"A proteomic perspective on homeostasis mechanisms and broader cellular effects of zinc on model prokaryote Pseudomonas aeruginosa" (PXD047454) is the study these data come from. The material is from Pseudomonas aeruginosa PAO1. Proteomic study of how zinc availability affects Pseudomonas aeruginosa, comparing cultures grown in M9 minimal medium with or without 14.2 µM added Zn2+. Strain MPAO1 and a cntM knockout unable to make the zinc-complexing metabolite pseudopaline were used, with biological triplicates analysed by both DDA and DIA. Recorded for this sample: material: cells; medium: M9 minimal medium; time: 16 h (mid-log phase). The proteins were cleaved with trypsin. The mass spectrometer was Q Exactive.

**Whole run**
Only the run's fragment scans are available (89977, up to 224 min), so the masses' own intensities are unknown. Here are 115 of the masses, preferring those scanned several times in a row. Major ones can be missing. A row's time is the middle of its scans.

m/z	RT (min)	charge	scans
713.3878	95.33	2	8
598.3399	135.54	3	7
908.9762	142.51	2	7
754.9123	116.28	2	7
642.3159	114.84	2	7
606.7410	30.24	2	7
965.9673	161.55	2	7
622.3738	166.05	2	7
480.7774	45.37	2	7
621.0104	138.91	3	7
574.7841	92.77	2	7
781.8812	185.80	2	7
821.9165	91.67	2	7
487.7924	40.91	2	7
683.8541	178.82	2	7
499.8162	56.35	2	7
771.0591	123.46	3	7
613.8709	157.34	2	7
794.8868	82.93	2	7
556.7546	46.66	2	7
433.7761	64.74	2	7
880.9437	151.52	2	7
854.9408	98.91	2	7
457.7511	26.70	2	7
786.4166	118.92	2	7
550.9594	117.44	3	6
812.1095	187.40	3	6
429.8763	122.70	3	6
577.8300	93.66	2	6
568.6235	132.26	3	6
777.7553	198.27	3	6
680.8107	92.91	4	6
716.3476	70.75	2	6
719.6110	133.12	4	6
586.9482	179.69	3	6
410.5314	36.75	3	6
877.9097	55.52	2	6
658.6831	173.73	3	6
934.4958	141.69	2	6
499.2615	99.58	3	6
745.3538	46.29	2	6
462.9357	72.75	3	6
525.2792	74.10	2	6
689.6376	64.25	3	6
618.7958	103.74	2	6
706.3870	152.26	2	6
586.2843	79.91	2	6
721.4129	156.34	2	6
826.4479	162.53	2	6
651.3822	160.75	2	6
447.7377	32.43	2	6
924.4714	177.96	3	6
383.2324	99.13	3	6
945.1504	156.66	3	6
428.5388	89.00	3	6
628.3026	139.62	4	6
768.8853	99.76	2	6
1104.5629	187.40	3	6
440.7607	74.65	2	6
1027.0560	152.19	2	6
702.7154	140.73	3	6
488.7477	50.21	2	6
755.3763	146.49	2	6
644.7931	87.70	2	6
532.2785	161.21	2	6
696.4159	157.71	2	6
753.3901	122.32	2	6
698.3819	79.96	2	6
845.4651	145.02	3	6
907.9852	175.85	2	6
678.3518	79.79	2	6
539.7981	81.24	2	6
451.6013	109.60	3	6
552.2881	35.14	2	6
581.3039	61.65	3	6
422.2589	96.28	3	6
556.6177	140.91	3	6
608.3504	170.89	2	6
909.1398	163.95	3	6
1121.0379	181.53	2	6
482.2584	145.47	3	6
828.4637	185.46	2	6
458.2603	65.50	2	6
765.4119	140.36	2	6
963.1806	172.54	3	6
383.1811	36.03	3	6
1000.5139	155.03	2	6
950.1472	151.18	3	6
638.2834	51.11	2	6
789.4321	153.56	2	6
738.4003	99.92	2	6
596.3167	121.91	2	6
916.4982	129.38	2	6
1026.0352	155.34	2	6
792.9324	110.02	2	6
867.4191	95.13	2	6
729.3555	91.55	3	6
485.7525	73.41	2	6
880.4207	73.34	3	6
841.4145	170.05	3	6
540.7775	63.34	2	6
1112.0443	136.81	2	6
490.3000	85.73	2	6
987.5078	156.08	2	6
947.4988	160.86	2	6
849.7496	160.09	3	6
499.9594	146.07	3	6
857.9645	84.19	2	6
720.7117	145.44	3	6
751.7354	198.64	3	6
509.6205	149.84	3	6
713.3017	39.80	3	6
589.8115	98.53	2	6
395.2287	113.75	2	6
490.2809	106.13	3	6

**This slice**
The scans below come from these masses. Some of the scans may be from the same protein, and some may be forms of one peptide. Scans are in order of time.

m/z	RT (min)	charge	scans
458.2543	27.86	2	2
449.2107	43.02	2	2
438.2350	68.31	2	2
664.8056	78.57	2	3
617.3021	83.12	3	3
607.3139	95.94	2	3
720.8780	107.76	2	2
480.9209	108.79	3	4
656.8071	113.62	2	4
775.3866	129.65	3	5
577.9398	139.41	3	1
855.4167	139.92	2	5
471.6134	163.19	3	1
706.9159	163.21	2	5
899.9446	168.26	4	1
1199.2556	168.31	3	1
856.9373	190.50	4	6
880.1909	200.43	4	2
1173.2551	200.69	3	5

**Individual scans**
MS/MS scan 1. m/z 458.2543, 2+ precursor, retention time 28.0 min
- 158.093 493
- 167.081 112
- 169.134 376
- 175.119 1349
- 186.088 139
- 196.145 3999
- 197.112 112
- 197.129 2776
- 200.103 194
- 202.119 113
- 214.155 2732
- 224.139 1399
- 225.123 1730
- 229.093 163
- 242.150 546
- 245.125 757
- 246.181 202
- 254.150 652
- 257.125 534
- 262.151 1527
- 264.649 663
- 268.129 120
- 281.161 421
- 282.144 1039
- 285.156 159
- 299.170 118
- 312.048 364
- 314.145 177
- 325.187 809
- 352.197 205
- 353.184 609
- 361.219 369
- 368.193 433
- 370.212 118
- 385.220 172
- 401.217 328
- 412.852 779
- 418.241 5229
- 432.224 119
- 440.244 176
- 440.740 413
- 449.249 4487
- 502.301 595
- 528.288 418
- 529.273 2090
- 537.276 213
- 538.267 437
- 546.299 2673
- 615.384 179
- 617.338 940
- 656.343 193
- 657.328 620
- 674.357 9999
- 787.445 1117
Sequence: QLGAQGVSR (prob. 0.99)
Source protein: Valine--tRNA ligase (valS, Q9HXH0)
Ions assigned: y1-NH3+ (158.093); y1+ (175.119); internal QG (186.088); internal AQ (200.103); a2+ (214.155); b2-H2O+ (224.139); b2-NH3+ (225.123); b2+ (242.150); y2-NH3+ (245.125); internal GAQ (257.125); y2+ (262.151); y5-H2O++ (264.649); b3-H2O+ (281.161); b3-NH3+ (282.144); internal QGV (285.156); b3+ (299.170); internal GAQG (314.145); b4-H2O+ (352.197); b4-NH3+ (353.184); y3+ (361.219); b4+ (370.212); y8-H2O++ (385.220); y4-NH3+ (401.217); y4+ (418.241); parent-H2O++ (449.249); y5-H2O+ (528.288); y5-NH3+ (529.273); b6-H2O+ (537.276); b6-NH3+ (538.267); y5+ (546.299); y6+ (617.338); y7-H2O+ (656.343); y7-NH3+ (657.328); y7+ (674.357); y8+ (787.445)

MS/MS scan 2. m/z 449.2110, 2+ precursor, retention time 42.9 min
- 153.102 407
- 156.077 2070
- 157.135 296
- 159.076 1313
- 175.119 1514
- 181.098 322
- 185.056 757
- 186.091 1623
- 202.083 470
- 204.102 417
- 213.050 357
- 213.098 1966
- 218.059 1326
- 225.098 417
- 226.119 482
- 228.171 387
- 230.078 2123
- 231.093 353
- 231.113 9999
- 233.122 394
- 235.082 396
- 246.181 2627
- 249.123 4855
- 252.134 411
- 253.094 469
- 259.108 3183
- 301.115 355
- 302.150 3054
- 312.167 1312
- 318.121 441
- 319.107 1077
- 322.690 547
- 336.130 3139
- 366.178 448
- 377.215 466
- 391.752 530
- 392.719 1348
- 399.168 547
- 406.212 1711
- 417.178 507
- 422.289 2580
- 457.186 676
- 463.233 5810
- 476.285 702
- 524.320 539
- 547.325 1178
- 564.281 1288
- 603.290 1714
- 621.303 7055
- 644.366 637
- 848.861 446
Sequence: EFGTGC[Carbamidomethyl]VK (prob. 0.99)
Source protein: Valine--tRNA ligase (valS, Q9HXH0)
Ions assigned: internal GT (159.076); internal GC[Carbamidomethyl] (218.059); y2-H2O+ (228.171); y2+ (246.181); a2+ (249.123); b2-H2O+ (259.108); y6-H2O++ (302.150); internal TGC[Carbamidomethyl] (319.107); y3+ (406.212); b4-H2O+ (417.178); y4+ (463.233); y5+ (564.281); y6-H2O+ (603.290); y6+ (621.303)

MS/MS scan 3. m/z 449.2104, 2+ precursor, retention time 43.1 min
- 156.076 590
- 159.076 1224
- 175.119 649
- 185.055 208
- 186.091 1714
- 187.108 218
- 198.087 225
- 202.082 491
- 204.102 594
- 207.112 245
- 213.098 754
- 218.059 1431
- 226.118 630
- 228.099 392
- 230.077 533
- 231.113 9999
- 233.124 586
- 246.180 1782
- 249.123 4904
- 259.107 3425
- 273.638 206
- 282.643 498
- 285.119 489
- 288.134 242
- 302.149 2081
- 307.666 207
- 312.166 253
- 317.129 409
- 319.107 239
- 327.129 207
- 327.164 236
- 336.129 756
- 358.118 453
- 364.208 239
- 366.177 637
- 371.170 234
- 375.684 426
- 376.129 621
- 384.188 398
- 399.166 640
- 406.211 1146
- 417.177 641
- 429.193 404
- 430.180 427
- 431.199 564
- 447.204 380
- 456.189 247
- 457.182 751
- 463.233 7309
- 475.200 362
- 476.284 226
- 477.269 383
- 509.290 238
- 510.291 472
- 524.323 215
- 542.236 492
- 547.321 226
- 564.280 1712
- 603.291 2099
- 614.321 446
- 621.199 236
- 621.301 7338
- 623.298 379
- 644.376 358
The same precursor as scan 2 and at about the same time. Shared peaks include scan 2's y2+, y3+, y4+, y5+ and y6+.
Sequence: EFGTGC[Carbamidomethyl]VK (prob. 0.99)
Source protein: Valine--tRNA ligase (valS, Q9HXH0)
Ions assigned: internal GT (159.076); internal GC[Carbamidomethyl] (218.059); y2+ (246.180); a2+ (249.123); b2-H2O+ (259.107); y5-H2O++ (273.638); y5++ (282.643); y6-H2O++ (302.149); internal GC[Carbamidomethyl]V (317.129); internal TGC[Carbamidomethyl] (319.107); y7-H2O++ (375.684); internal GTGC[Carbamidomethyl] (376.129); y3+ (406.211); b4-H2O+ (417.177); y4+ (463.233); y5+ (564.280); y6-H2O+ (603.291); y6+ (621.301)

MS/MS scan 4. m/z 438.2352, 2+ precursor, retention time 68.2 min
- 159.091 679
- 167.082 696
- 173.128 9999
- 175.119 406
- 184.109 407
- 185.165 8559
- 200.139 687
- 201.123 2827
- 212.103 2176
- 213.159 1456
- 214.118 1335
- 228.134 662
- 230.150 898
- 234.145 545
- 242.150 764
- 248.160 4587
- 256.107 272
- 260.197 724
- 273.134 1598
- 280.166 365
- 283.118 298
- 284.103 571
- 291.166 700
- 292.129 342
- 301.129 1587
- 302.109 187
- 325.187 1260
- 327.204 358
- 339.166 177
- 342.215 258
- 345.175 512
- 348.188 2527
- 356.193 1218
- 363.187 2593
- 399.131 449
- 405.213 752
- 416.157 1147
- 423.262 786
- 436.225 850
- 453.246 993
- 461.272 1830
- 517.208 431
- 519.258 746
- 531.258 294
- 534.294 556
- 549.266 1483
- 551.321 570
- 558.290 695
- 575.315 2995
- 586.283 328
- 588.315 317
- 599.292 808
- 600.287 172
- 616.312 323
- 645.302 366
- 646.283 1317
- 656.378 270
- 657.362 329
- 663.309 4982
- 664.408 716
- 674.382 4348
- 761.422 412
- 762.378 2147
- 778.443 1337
Sequence: LVNWDTK (prob. 0.99)
Source protein: Valine--tRNA ligase (valS, Q9HXH0)
Ions assigned: imm(W) (159.091); a2+ (185.165); b2+ (213.159); y2-H2O+ (230.150); y2+ (248.160); b3+ (327.204); y3-H2O+ (345.175); y3+ (363.187); internal NWD (416.157); y4-H2O+ (531.258); y4+ (549.266); y5-H2O+ (645.302); y5-NH3+ (646.283); y5+ (663.309); y6+ (762.378)

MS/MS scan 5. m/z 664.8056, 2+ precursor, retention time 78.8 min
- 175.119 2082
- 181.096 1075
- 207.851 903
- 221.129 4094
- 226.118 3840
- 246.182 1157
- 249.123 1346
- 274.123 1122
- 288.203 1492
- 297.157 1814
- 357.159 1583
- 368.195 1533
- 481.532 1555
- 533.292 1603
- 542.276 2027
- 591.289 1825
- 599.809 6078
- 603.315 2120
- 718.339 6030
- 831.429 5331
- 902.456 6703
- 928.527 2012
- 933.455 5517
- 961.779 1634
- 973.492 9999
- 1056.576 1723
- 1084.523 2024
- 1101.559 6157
Sequence: FTM[Oxidation]DDGLSEAVK (prob. 0.90)
Source protein: Valine--tRNA ligase (valS, Q9HXH0)
Ions assigned: a2+ (221.129); y2+ (246.182); b2+ (249.123); y5+ (533.292); y9+ (933.455)
Likely co-fragmented peptide: MPQAAIDEEVAR, 2+, precursor 665.33. Ions: y1+ (175.119); b3+ (357.159); y6+ (718.339); y8+ (902.456); y9+ (973.492); y10+ (1101.559)

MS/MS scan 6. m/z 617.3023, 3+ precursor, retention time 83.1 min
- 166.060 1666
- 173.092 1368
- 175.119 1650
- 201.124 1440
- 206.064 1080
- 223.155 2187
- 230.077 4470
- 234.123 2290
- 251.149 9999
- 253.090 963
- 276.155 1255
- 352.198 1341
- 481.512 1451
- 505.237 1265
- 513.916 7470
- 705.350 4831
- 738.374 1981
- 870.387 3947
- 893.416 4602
Sequence: LHTAISDLEVENHDEK (prob. 0.90)
Source protein: Valine--tRNA ligase (valS, Q9HXH0)
Ions assigned: a2+ (223.155); b2+ (251.149); y2+ (276.155); b3+ (352.198); b7+ (738.374); y7+ (870.387)

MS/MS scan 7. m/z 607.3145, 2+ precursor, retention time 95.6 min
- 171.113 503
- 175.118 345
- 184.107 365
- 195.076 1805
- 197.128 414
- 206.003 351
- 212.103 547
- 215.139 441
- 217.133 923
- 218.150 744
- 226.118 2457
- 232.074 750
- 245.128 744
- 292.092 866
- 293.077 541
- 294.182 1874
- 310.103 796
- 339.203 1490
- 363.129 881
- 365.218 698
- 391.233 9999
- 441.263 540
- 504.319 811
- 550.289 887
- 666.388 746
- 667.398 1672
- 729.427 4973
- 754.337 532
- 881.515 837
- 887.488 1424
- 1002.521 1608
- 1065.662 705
Sequence: NPDGTPQIPFK (prob. 0.99)
Source protein: Valine--tRNA ligase (valS, Q9HXH0)
Ions assigned: a2+ (184.107); b2-NH3+ (195.076); b2+ (212.103); internal PF-CO (217.133); internal PQ (226.118); internal PF (245.128); y2+ (294.182); b3-NH3+ (310.103); internal PQI (339.203); y6++ (365.218); y3+ (391.233); y4+ (504.319); y10++ (550.289); y6+ (729.427); y8+ (887.488); y9+ (1002.521)

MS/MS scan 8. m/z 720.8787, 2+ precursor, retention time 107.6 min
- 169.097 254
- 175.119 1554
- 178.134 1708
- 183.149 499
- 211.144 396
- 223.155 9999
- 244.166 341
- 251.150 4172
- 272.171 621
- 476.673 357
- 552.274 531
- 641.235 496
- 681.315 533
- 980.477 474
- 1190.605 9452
Sequence: HIPIIADEYVDR (prob. 0.90)
Source protein: Valine--tRNA ligase (valS, Q9HXH0)
Ions assigned: y1+ (175.119); internal IP-CO (183.149); internal IP (211.144); a2+ (223.155); b2+ (251.150); y4+ (552.274); y5+ (681.315); y8+ (980.477); y10+ (1190.605)

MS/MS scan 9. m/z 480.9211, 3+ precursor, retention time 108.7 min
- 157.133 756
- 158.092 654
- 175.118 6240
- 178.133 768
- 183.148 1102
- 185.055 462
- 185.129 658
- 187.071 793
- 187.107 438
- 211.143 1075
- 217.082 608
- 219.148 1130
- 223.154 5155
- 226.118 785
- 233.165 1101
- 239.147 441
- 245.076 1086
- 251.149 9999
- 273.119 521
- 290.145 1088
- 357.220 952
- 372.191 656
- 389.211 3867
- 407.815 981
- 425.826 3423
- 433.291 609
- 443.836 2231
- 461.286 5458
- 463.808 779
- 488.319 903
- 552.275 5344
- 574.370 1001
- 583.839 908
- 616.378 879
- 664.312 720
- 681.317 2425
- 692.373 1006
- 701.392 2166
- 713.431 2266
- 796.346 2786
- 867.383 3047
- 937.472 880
Same neutral mass as scan 8, in a different charge state. Shared peaks include scan 8's b2+, y1+, y4+ and y5+.
Sequence: HIPIIADEYVDR (prob. 0.99)
Source protein: Valine--tRNA ligase (valS, Q9HXH0)
Ions assigned: internal IA-CO (157.133); y1-NH3+ (158.092); y1+ (175.118); internal IP-CO (183.148); internal IA (185.129); internal AD (187.071); internal IP (211.143); internal DE-CO (217.082); a2+ (223.154); internal DE (245.076); b2+ (251.149); y2-NH3+ (273.119); y2+ (290.145); y3+ (389.211); a4+ (433.291); b4+ (461.286); y4+ (552.275); b5+ (574.370); y5+ (681.317); y6+ (796.346); y7+ (867.383)

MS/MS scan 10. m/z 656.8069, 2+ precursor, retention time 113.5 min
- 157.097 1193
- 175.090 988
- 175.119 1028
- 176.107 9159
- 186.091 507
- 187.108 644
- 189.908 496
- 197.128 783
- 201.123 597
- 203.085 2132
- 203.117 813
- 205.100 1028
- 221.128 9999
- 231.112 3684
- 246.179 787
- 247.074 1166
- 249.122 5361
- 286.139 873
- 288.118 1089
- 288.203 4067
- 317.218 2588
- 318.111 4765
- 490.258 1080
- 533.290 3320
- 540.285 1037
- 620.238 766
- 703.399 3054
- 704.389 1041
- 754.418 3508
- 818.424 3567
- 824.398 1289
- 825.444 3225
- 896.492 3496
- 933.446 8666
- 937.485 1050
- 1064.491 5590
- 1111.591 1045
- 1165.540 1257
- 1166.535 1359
Against scan 5, the neutral mass is about 16.00 Da lighter. Recurring here: scan 5's b2+, y2+, y5+ and y9+.
Sequence: FTMDDGLSEAVK (prob. 0.99)
Source protein: Valine--tRNA ligase (valS, Q9HXH0)
Ions assigned: internal LS (201.123); a2+ (221.128); b2-H2O+ (231.112); y2+ (246.179); internal MD (247.074); b2+ (249.122); internal DGL (286.139); internal SEA (288.118); y3+ (317.218); y5+ (533.290); y7+ (703.399); y8+ (818.424); y9+ (933.446); y10+ (1064.491); y11+ (1165.540); y11+ iso1 (1166.535)

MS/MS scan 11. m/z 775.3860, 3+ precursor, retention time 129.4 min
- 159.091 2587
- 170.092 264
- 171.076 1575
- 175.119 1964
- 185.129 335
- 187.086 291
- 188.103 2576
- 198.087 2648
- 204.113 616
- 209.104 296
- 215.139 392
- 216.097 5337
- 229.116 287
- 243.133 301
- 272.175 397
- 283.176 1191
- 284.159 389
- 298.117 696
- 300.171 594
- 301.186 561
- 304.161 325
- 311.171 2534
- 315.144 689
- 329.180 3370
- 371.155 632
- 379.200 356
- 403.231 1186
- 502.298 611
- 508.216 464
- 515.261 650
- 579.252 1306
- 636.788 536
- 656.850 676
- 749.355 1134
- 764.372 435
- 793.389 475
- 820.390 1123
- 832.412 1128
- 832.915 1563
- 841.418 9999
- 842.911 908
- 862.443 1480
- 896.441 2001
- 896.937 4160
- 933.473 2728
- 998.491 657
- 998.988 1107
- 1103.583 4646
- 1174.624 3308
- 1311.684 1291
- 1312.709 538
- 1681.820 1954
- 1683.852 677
Sequence: NTLWQPGTDHAGIATQMVVER (prob. 0.99)
Source protein: Valine--tRNA ligase (valS, Q9HXH0)
Ions assigned: imm(W) (159.091); y1+ (175.119); internal IA (185.129); a2+ (188.103); b2-H2O+ (198.087); internal HA (209.104); internal TL (215.139); b2+ (216.097); internal VE (229.116); internal LW-CO (272.175); internal LW (300.171); a3+ (301.186); y2+ (304.161); b3-H2O+ (311.171); internal WQ (315.144); b3+ (329.180); internal PGTD (371.155); y3+ (403.231); y4+ (502.298); internal PGTDH (508.216); b4+ (515.261); internal PGTDHA (579.252); y14++ (764.372); y16-H2O++ (832.412); y16-NH3++ (832.915); y16++ (841.418); y7+ (862.443); y17-H2O++ (896.441); y17-NH3++ (896.937); y8+ (933.473); y18++ (998.491); y18++ iso1 (998.988); y10+ (1103.583); y11+ (1174.624); y12+ (1311.684); y16+ (1681.820)

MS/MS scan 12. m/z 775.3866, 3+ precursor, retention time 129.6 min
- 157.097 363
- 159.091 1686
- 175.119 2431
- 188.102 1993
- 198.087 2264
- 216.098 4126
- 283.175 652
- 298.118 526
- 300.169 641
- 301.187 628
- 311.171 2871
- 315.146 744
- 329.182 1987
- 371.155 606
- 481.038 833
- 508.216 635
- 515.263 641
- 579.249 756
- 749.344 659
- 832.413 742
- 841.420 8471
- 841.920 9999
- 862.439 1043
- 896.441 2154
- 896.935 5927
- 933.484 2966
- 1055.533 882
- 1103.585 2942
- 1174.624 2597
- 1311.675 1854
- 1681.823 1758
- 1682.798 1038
Same precursor as scan 11 and at about the same time. The peaks in common include scan 11's y1+, y7+, y8+, y10+, y11+, y12+, y16+ and y16++.
Sequence: NTLWQPGTDHAGIATQMVVER (prob. 0.99)
Source protein: Valine--tRNA ligase (valS, Q9HXH0)
Ions assigned: imm(W) (159.091); y1+ (175.119); a2+ (188.102); b2-H2O+ (198.087); b2+ (216.098); internal LW (300.169); a3+ (301.187); b3-H2O+ (311.171); internal WQ (315.146); b3+ (329.182); internal PGTD (371.155); internal PGTDH (508.216); b4+ (515.263); internal PGTDHA (579.249); y16-H2O++ (832.413); y16++ (841.420); y16++ iso1 (841.920); y7+ (862.439); y17-H2O++ (896.441); y17-NH3++ (896.935); y8+ (933.484); y10+ (1103.585); y11+ (1174.624); y12+ (1311.675); y16+ (1681.823)

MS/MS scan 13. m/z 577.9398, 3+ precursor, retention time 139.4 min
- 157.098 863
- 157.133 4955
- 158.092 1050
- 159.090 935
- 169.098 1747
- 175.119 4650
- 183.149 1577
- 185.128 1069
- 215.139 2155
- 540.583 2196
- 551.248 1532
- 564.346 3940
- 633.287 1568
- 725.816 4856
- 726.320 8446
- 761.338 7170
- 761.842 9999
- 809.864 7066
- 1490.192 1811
Sequence: IPAWYDEAGNVYVGR + a sodium ion in place of a proton (+21.982 Da) (site open) (prob. 0.40)
Source protein: Valine--tRNA ligase (valS, Q9HXH0), if the peptide is right
Ions assigned: internal VG (157.098); y1-NH3+ (158.092); imm(W) (159.090); internal PA (169.098); y1+ (175.119); a2+ (183.149); y10++ (551.248); y12++ (725.816); y12++ iso1 (726.320); y13++ (761.338); y13++ iso1 (761.842); y14++ (809.864)

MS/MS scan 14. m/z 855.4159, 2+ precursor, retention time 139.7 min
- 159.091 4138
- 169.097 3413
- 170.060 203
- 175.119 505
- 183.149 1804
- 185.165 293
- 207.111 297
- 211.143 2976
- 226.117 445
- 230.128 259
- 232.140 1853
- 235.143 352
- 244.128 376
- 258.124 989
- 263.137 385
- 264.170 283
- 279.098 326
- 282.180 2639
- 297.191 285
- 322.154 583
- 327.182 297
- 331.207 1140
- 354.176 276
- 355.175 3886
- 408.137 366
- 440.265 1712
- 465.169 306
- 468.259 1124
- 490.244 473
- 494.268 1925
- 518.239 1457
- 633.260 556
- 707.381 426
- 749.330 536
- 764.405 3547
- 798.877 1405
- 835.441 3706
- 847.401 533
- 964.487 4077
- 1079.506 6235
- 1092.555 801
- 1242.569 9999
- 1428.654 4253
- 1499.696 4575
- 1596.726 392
Sequence: IPAWYDEAGNVYVGR (prob. 0.99)
Source protein: Valine--tRNA ligase (valS, Q9HXH0)
Ions assigned: imm(W) (159.091); internal PA (169.097); y1+ (175.119); a2+ (183.149); b2+ (211.143); internal AW-CO (230.128); y2+ (232.140); internal VY-CO (235.143); internal AW (258.124); internal VY (263.137); b3-H2O+ (264.170); internal YD (279.098); b3+ (282.180); y3+ (331.207); internal PAW (355.175); internal YDE (408.137); a4+ (440.265); b4+ (468.259); y4+ (494.268); internal PAWY (518.239); internal PAWYD (633.260); y6+ (707.381); y7+ (764.405); y14++ (798.877); y8+ (835.441); y9+ (964.487); y10+ (1079.506); y11+ (1242.569); y12+ (1428.654); y13+ (1499.696); y14+ (1596.726)

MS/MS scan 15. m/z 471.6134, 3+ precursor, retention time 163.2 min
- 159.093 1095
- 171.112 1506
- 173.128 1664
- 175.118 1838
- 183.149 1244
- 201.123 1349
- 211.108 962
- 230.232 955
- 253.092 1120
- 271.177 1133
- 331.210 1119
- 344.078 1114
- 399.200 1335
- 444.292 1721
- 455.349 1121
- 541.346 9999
Sequence: LIGQFAELPIVGR (prob. 0.90)
Source protein: Valine--tRNA ligase (valS, Q9HXH0)
Ions assigned: internal IG (171.112); y1+ (175.118); y5++ (271.177); y3+ (331.210); y4+ (444.292); y5+ (541.346)

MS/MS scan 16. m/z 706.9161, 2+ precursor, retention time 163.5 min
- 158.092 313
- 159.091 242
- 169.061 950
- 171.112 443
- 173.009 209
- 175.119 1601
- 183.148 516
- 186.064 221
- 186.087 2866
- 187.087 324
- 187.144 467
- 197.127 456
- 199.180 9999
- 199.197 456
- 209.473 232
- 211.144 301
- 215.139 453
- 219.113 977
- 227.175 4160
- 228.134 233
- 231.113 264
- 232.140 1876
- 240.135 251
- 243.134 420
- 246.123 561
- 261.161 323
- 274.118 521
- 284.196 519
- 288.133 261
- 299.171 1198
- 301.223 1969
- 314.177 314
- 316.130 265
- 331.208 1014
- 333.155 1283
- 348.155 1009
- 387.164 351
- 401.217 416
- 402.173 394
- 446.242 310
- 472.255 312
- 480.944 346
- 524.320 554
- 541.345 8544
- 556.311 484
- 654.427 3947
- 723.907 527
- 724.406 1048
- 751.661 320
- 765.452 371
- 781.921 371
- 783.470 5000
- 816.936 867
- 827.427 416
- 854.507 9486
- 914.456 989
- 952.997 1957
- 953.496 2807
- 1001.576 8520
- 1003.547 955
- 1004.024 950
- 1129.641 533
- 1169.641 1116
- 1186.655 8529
The same neutral mass as scan 15, at another charge and at about the same time. Shared peaks include that scan's y1+, y3+ and y5+.
Sequence: LIGQFAELPIVGR (prob. 0.99)
Source protein: Valine--tRNA ligase (valS, Q9HXH0)
Ions assigned: y1-NH3+ (158.092); internal IG (171.112); y1+ (175.119); internal LP-CO (183.148); internal GQ (186.087); a2+ (199.180); internal LP (211.144); internal EL-CO (215.139); internal FA (219.113); b2+ (227.175); y2+ (232.140); internal EL (243.134); b3+ (284.196); internal IGQ (299.171); y3+ (331.208); internal GQF (333.155); internal FAE (348.155); internal IGQF (446.242); y5-NH3+ (524.320); y5+ (541.345); y10-H2O++ (556.311); y6+ (654.427); y7+ (783.470); y8+ (854.507); y9+ (1001.576); y10+ (1129.641); y11+ (1186.655)

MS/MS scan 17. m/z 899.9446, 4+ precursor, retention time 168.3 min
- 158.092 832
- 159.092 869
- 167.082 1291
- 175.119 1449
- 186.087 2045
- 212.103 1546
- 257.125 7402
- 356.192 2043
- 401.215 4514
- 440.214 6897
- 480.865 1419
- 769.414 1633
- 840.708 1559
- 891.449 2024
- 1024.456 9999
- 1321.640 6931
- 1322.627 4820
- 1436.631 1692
Sequence: NAAVLAQAQVFHLDGSVNPNLDPSLPQSYAGMDR as its M+1 isotope (prob. 0.55)
Source protein: Valine--tRNA ligase (valS, Q9HXH0), if the peptide is right
Ions assigned: a2+ (158.092); y1+ (175.119); b2+ (186.087); internal NP (212.103); b3+ (257.125); b4+ (356.192); internal PNLD (440.214); y9+ (1024.456); y12+ (1321.640); y13+ (1436.631)

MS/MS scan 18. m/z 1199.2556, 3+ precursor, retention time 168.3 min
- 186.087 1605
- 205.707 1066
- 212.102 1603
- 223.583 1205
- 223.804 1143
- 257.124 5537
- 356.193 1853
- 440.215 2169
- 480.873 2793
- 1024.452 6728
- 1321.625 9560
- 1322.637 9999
Sequence: NAAVLAQAQVFHLDGSVNPNLDPSLPQSYAGMDR (prob. 0.60)
Source protein: Valine--tRNA ligase (valS, Q9HXH0), if the peptide is right
Ions assigned: b2+ (186.087); internal NP (212.102); b3+ (257.124); b4+ (356.193); internal PNLD (440.215); y9+ (1024.452); y12+ (1321.625); y12+ iso1 (1322.637)

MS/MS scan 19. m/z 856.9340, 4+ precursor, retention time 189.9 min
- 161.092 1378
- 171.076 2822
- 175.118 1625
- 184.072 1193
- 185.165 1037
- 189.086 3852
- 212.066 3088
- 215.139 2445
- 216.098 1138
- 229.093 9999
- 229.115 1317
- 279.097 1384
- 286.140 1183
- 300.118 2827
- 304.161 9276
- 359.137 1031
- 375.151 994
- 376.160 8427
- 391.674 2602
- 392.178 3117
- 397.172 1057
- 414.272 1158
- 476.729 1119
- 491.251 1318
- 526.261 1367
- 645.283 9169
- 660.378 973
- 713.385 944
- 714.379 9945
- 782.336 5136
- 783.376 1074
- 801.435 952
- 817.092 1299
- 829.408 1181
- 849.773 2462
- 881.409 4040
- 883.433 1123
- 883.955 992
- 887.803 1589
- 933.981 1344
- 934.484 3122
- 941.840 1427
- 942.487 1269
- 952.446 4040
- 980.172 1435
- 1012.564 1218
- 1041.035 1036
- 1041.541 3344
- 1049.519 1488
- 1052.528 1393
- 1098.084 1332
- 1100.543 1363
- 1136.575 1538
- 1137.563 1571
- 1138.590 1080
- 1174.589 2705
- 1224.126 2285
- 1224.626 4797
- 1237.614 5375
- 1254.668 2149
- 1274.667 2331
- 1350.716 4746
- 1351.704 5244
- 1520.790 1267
Sequence: TSEGLDYLVVATTRPETLLGDAAVAVHPEDER (prob. 0.90)
Source protein: Valine--tRNA ligase (valS, Q9HXH0)
Ions assigned: a2+ (161.092); b2-H2O+ (171.076); y1+ (175.118); b2+ (189.086); internal GLD (286.140); b3-H2O+ (300.118); y2+ (304.161); b4+ (375.151); y6++ (391.674); internal LDY (392.178); y8++ (476.729); internal DYLV (491.251); y9++ (526.261); y5+ (645.283); y6+ (782.336); y7+ (881.409); y8+ (952.446); y22++ (1174.589); y23++ (1224.126); y23++ iso1 (1224.626)
Likely co-fragmented peptide: NNFLTLTSGTGILTSTFSHYGPIK, 3+, precursor 857.12. Ions: b2+ (229.093); b3+ (376.160); y4+ (414.272); b10+ (1049.519); y10+ (1136.575); y11+ (1237.614); b15+ (1520.790)

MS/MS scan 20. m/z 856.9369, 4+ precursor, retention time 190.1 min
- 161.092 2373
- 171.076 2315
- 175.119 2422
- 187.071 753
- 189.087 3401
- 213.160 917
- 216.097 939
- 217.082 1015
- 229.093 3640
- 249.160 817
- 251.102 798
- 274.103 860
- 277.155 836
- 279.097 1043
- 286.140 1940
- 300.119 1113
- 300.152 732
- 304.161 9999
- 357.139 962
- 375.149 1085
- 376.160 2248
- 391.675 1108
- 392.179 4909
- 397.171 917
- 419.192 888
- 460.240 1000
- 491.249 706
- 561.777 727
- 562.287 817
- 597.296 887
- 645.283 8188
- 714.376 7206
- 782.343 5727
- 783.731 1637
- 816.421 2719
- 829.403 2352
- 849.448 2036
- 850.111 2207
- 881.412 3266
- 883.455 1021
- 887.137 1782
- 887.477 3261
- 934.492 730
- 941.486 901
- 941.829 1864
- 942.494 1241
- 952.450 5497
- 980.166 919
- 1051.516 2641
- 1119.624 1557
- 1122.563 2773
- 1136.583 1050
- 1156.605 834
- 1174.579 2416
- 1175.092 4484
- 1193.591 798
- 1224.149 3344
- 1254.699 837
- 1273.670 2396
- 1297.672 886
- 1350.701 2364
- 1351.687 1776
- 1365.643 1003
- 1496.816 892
Same precursor as scan 19 and at about the same time. Shared peaks include that scan's y2+, y5+, y6+, y6++, y7+, y8+, y22++ and y23++.
Sequence: TSEGLDYLVVATTRPETLLGDAAVAVHPEDER (prob. 0.99)
Source protein: Valine--tRNA ligase (valS, Q9HXH0)
Ions assigned: a2+ (161.092); b2-H2O+ (171.076); y1+ (175.119); internal EG (187.071); b2+ (189.087); internal LV (213.160); internal SE (217.082); internal YL-CO (249.160); internal DY-CO (251.102); internal SEG (274.103); internal YL (277.155); internal DY (279.097); internal GLD (286.140); b3-H2O+ (300.119); y2+ (304.161); b4-H2O+ (357.139); b4+ (375.149); y6++ (391.675); internal LDY (392.179); y3+ (419.192); internal DYLV (491.249); y10++ (561.777); y11++ (597.296); y5+ (645.283); y6+ (782.343); y23+++ (816.421); y24+++ (849.448); y7+ (881.412); y25+++ (887.137); y25+++ iso1 (887.477); y26+++ (941.486); y26+++ iso1 (941.829); y8+ (952.450); y9+ (1051.516); y10+ (1122.563); y22++ (1174.579); y11+ (1193.591); y23++ (1224.149); y24++ (1273.670); b13+ (1350.701); y13+ (1365.643)

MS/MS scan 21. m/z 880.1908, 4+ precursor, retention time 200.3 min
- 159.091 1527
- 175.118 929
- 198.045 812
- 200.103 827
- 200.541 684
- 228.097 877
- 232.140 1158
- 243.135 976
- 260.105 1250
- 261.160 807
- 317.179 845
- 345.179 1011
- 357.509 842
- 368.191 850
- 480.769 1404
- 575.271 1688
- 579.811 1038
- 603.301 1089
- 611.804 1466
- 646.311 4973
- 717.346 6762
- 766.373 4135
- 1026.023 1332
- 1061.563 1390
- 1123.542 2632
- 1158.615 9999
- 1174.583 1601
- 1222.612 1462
Sequence: SGTVIEPWLTDQWYVSTKPLAEDAIAAVEDGR (prob. 0.60)
Source protein: Valine--tRNA ligase (valS, Q9HXH0), if the peptide is right
Ions assigned: imm(W) (159.091); y1+ (175.118); b3-H2O+ (228.097); y2+ (232.140); a4+ (317.179); b4+ (345.179); y5+ (575.271); y6+ (646.311); y7+ (717.346)

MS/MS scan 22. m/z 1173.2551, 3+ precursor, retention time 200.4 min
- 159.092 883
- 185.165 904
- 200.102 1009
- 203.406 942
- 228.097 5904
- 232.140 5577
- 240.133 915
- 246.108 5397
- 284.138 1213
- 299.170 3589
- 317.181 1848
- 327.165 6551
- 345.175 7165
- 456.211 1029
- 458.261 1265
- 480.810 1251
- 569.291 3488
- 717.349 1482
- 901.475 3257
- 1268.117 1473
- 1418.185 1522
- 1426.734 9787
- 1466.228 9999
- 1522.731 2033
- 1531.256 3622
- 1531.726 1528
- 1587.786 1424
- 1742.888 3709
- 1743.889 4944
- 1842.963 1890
Sequence: SGTVIEPWLTDQWYVSTKPLAEDAIAAVEDGR (prob. 0.90)
Source protein: Valine--tRNA ligase (valS, Q9HXH0)
Ions assigned: imm(W) (159.092); b3-H2O+ (228.097); y2+ (232.140); b3+ (246.108); internal PW (284.138); a4+ (317.181); b4-H2O+ (327.165); b4+ (345.175); b5+ (458.261); b6-H2O+ (569.291); y7+ (717.349); y9+ (901.475); y23++ (1268.117); y14+ (1426.734); y26++ (1466.228); y17+ (1742.888); y17+ iso1 (1743.889)

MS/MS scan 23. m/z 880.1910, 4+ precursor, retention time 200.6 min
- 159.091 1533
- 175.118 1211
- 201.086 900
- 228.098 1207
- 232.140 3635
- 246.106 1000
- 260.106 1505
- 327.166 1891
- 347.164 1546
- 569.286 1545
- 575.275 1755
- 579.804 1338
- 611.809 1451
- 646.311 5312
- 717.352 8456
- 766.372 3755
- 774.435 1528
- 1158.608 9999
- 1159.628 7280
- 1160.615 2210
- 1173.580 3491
The same neutral mass as scan 22, in a different charge state and at about the same time. Shared peaks include scan 22's b3+, y2+ and y7+.
Sequence: SGTVIEPWLTDQWYVSTKPLAEDAIAAVEDGR (prob. 0.60)
Source protein: Valine--tRNA ligase (valS, Q9HXH0), if the peptide is right
Ions assigned: imm(W) (159.091); y1+ (175.118); internal AE (201.086); b3-H2O+ (228.098); y2+ (232.140); b3+ (246.106); b4-H2O+ (327.166); y3+ (347.164); b6-H2O+ (569.286); y5+ (575.275); y6+ (646.311); y7+ (717.352)

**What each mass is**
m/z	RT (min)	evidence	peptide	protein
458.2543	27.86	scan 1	QLGAQGVSR	valS
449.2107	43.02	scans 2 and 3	EFGTGC[Carbamidomethyl]VK	valS
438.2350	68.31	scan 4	LVNWDTK	valS
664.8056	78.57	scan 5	FTM[Oxidation]DDGLSEAVK	valS
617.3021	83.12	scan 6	LHTAISDLEVENHDEK	valS
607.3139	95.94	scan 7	NPDGTPQIPFK	valS
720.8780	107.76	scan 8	HIPIIADEYVDR	valS
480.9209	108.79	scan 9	HIPIIADEYVDR	valS
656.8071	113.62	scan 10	FTMDDGLSEAVK	valS
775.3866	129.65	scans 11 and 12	NTLWQPGTDHAGIATQMVVER	valS
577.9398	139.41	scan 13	IPAWYDEAGNVYVGR and a sodium ion in place of a proton (+21.982 Da), position not fixed by the fragments (only a guess)	valS, if the peptide is right
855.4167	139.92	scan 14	IPAWYDEAGNVYVGR	valS
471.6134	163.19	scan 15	LIGQFAELPIVGR	valS
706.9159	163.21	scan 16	LIGQFAELPIVGR	valS
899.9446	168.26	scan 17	NAAVLAQAQVFHLDGSVNPNLDPSLPQSYAGMDR as its M+1 isotope (uncertain)	valS, if the peptide is right
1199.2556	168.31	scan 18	NAAVLAQAQVFHLDGSVNPNLDPSLPQSYAGMDR (uncertain)	valS, if the peptide is right
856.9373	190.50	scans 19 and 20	TSEGLDYLVVATTRPETLLGDAAVAVHPEDER	valS
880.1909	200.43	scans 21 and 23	SGTVIEPWLTDQWYVSTKPLAEDAIAAVEDGR (uncertain)	valS, if the peptide is right
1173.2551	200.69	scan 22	SGTVIEPWLTDQWYVSTKPLAEDAIAAVEDGR	valS

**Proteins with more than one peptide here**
- Scans 1, 2, 3, 4, 5, 6, 7, 8, 9, 10, 11, 12, 14, 15, 16, 19, 20 and 22: 12 peptides of Valine--tRNA ligase (valS, Q9HXH0). These scans cover residues 70-99, 140-151, 169-191, 207-238, 242-274, 367-398, 432-446 and 526-536 of its 950 residues. Scans 13, 17, 18, 21 and 23 may belong here too.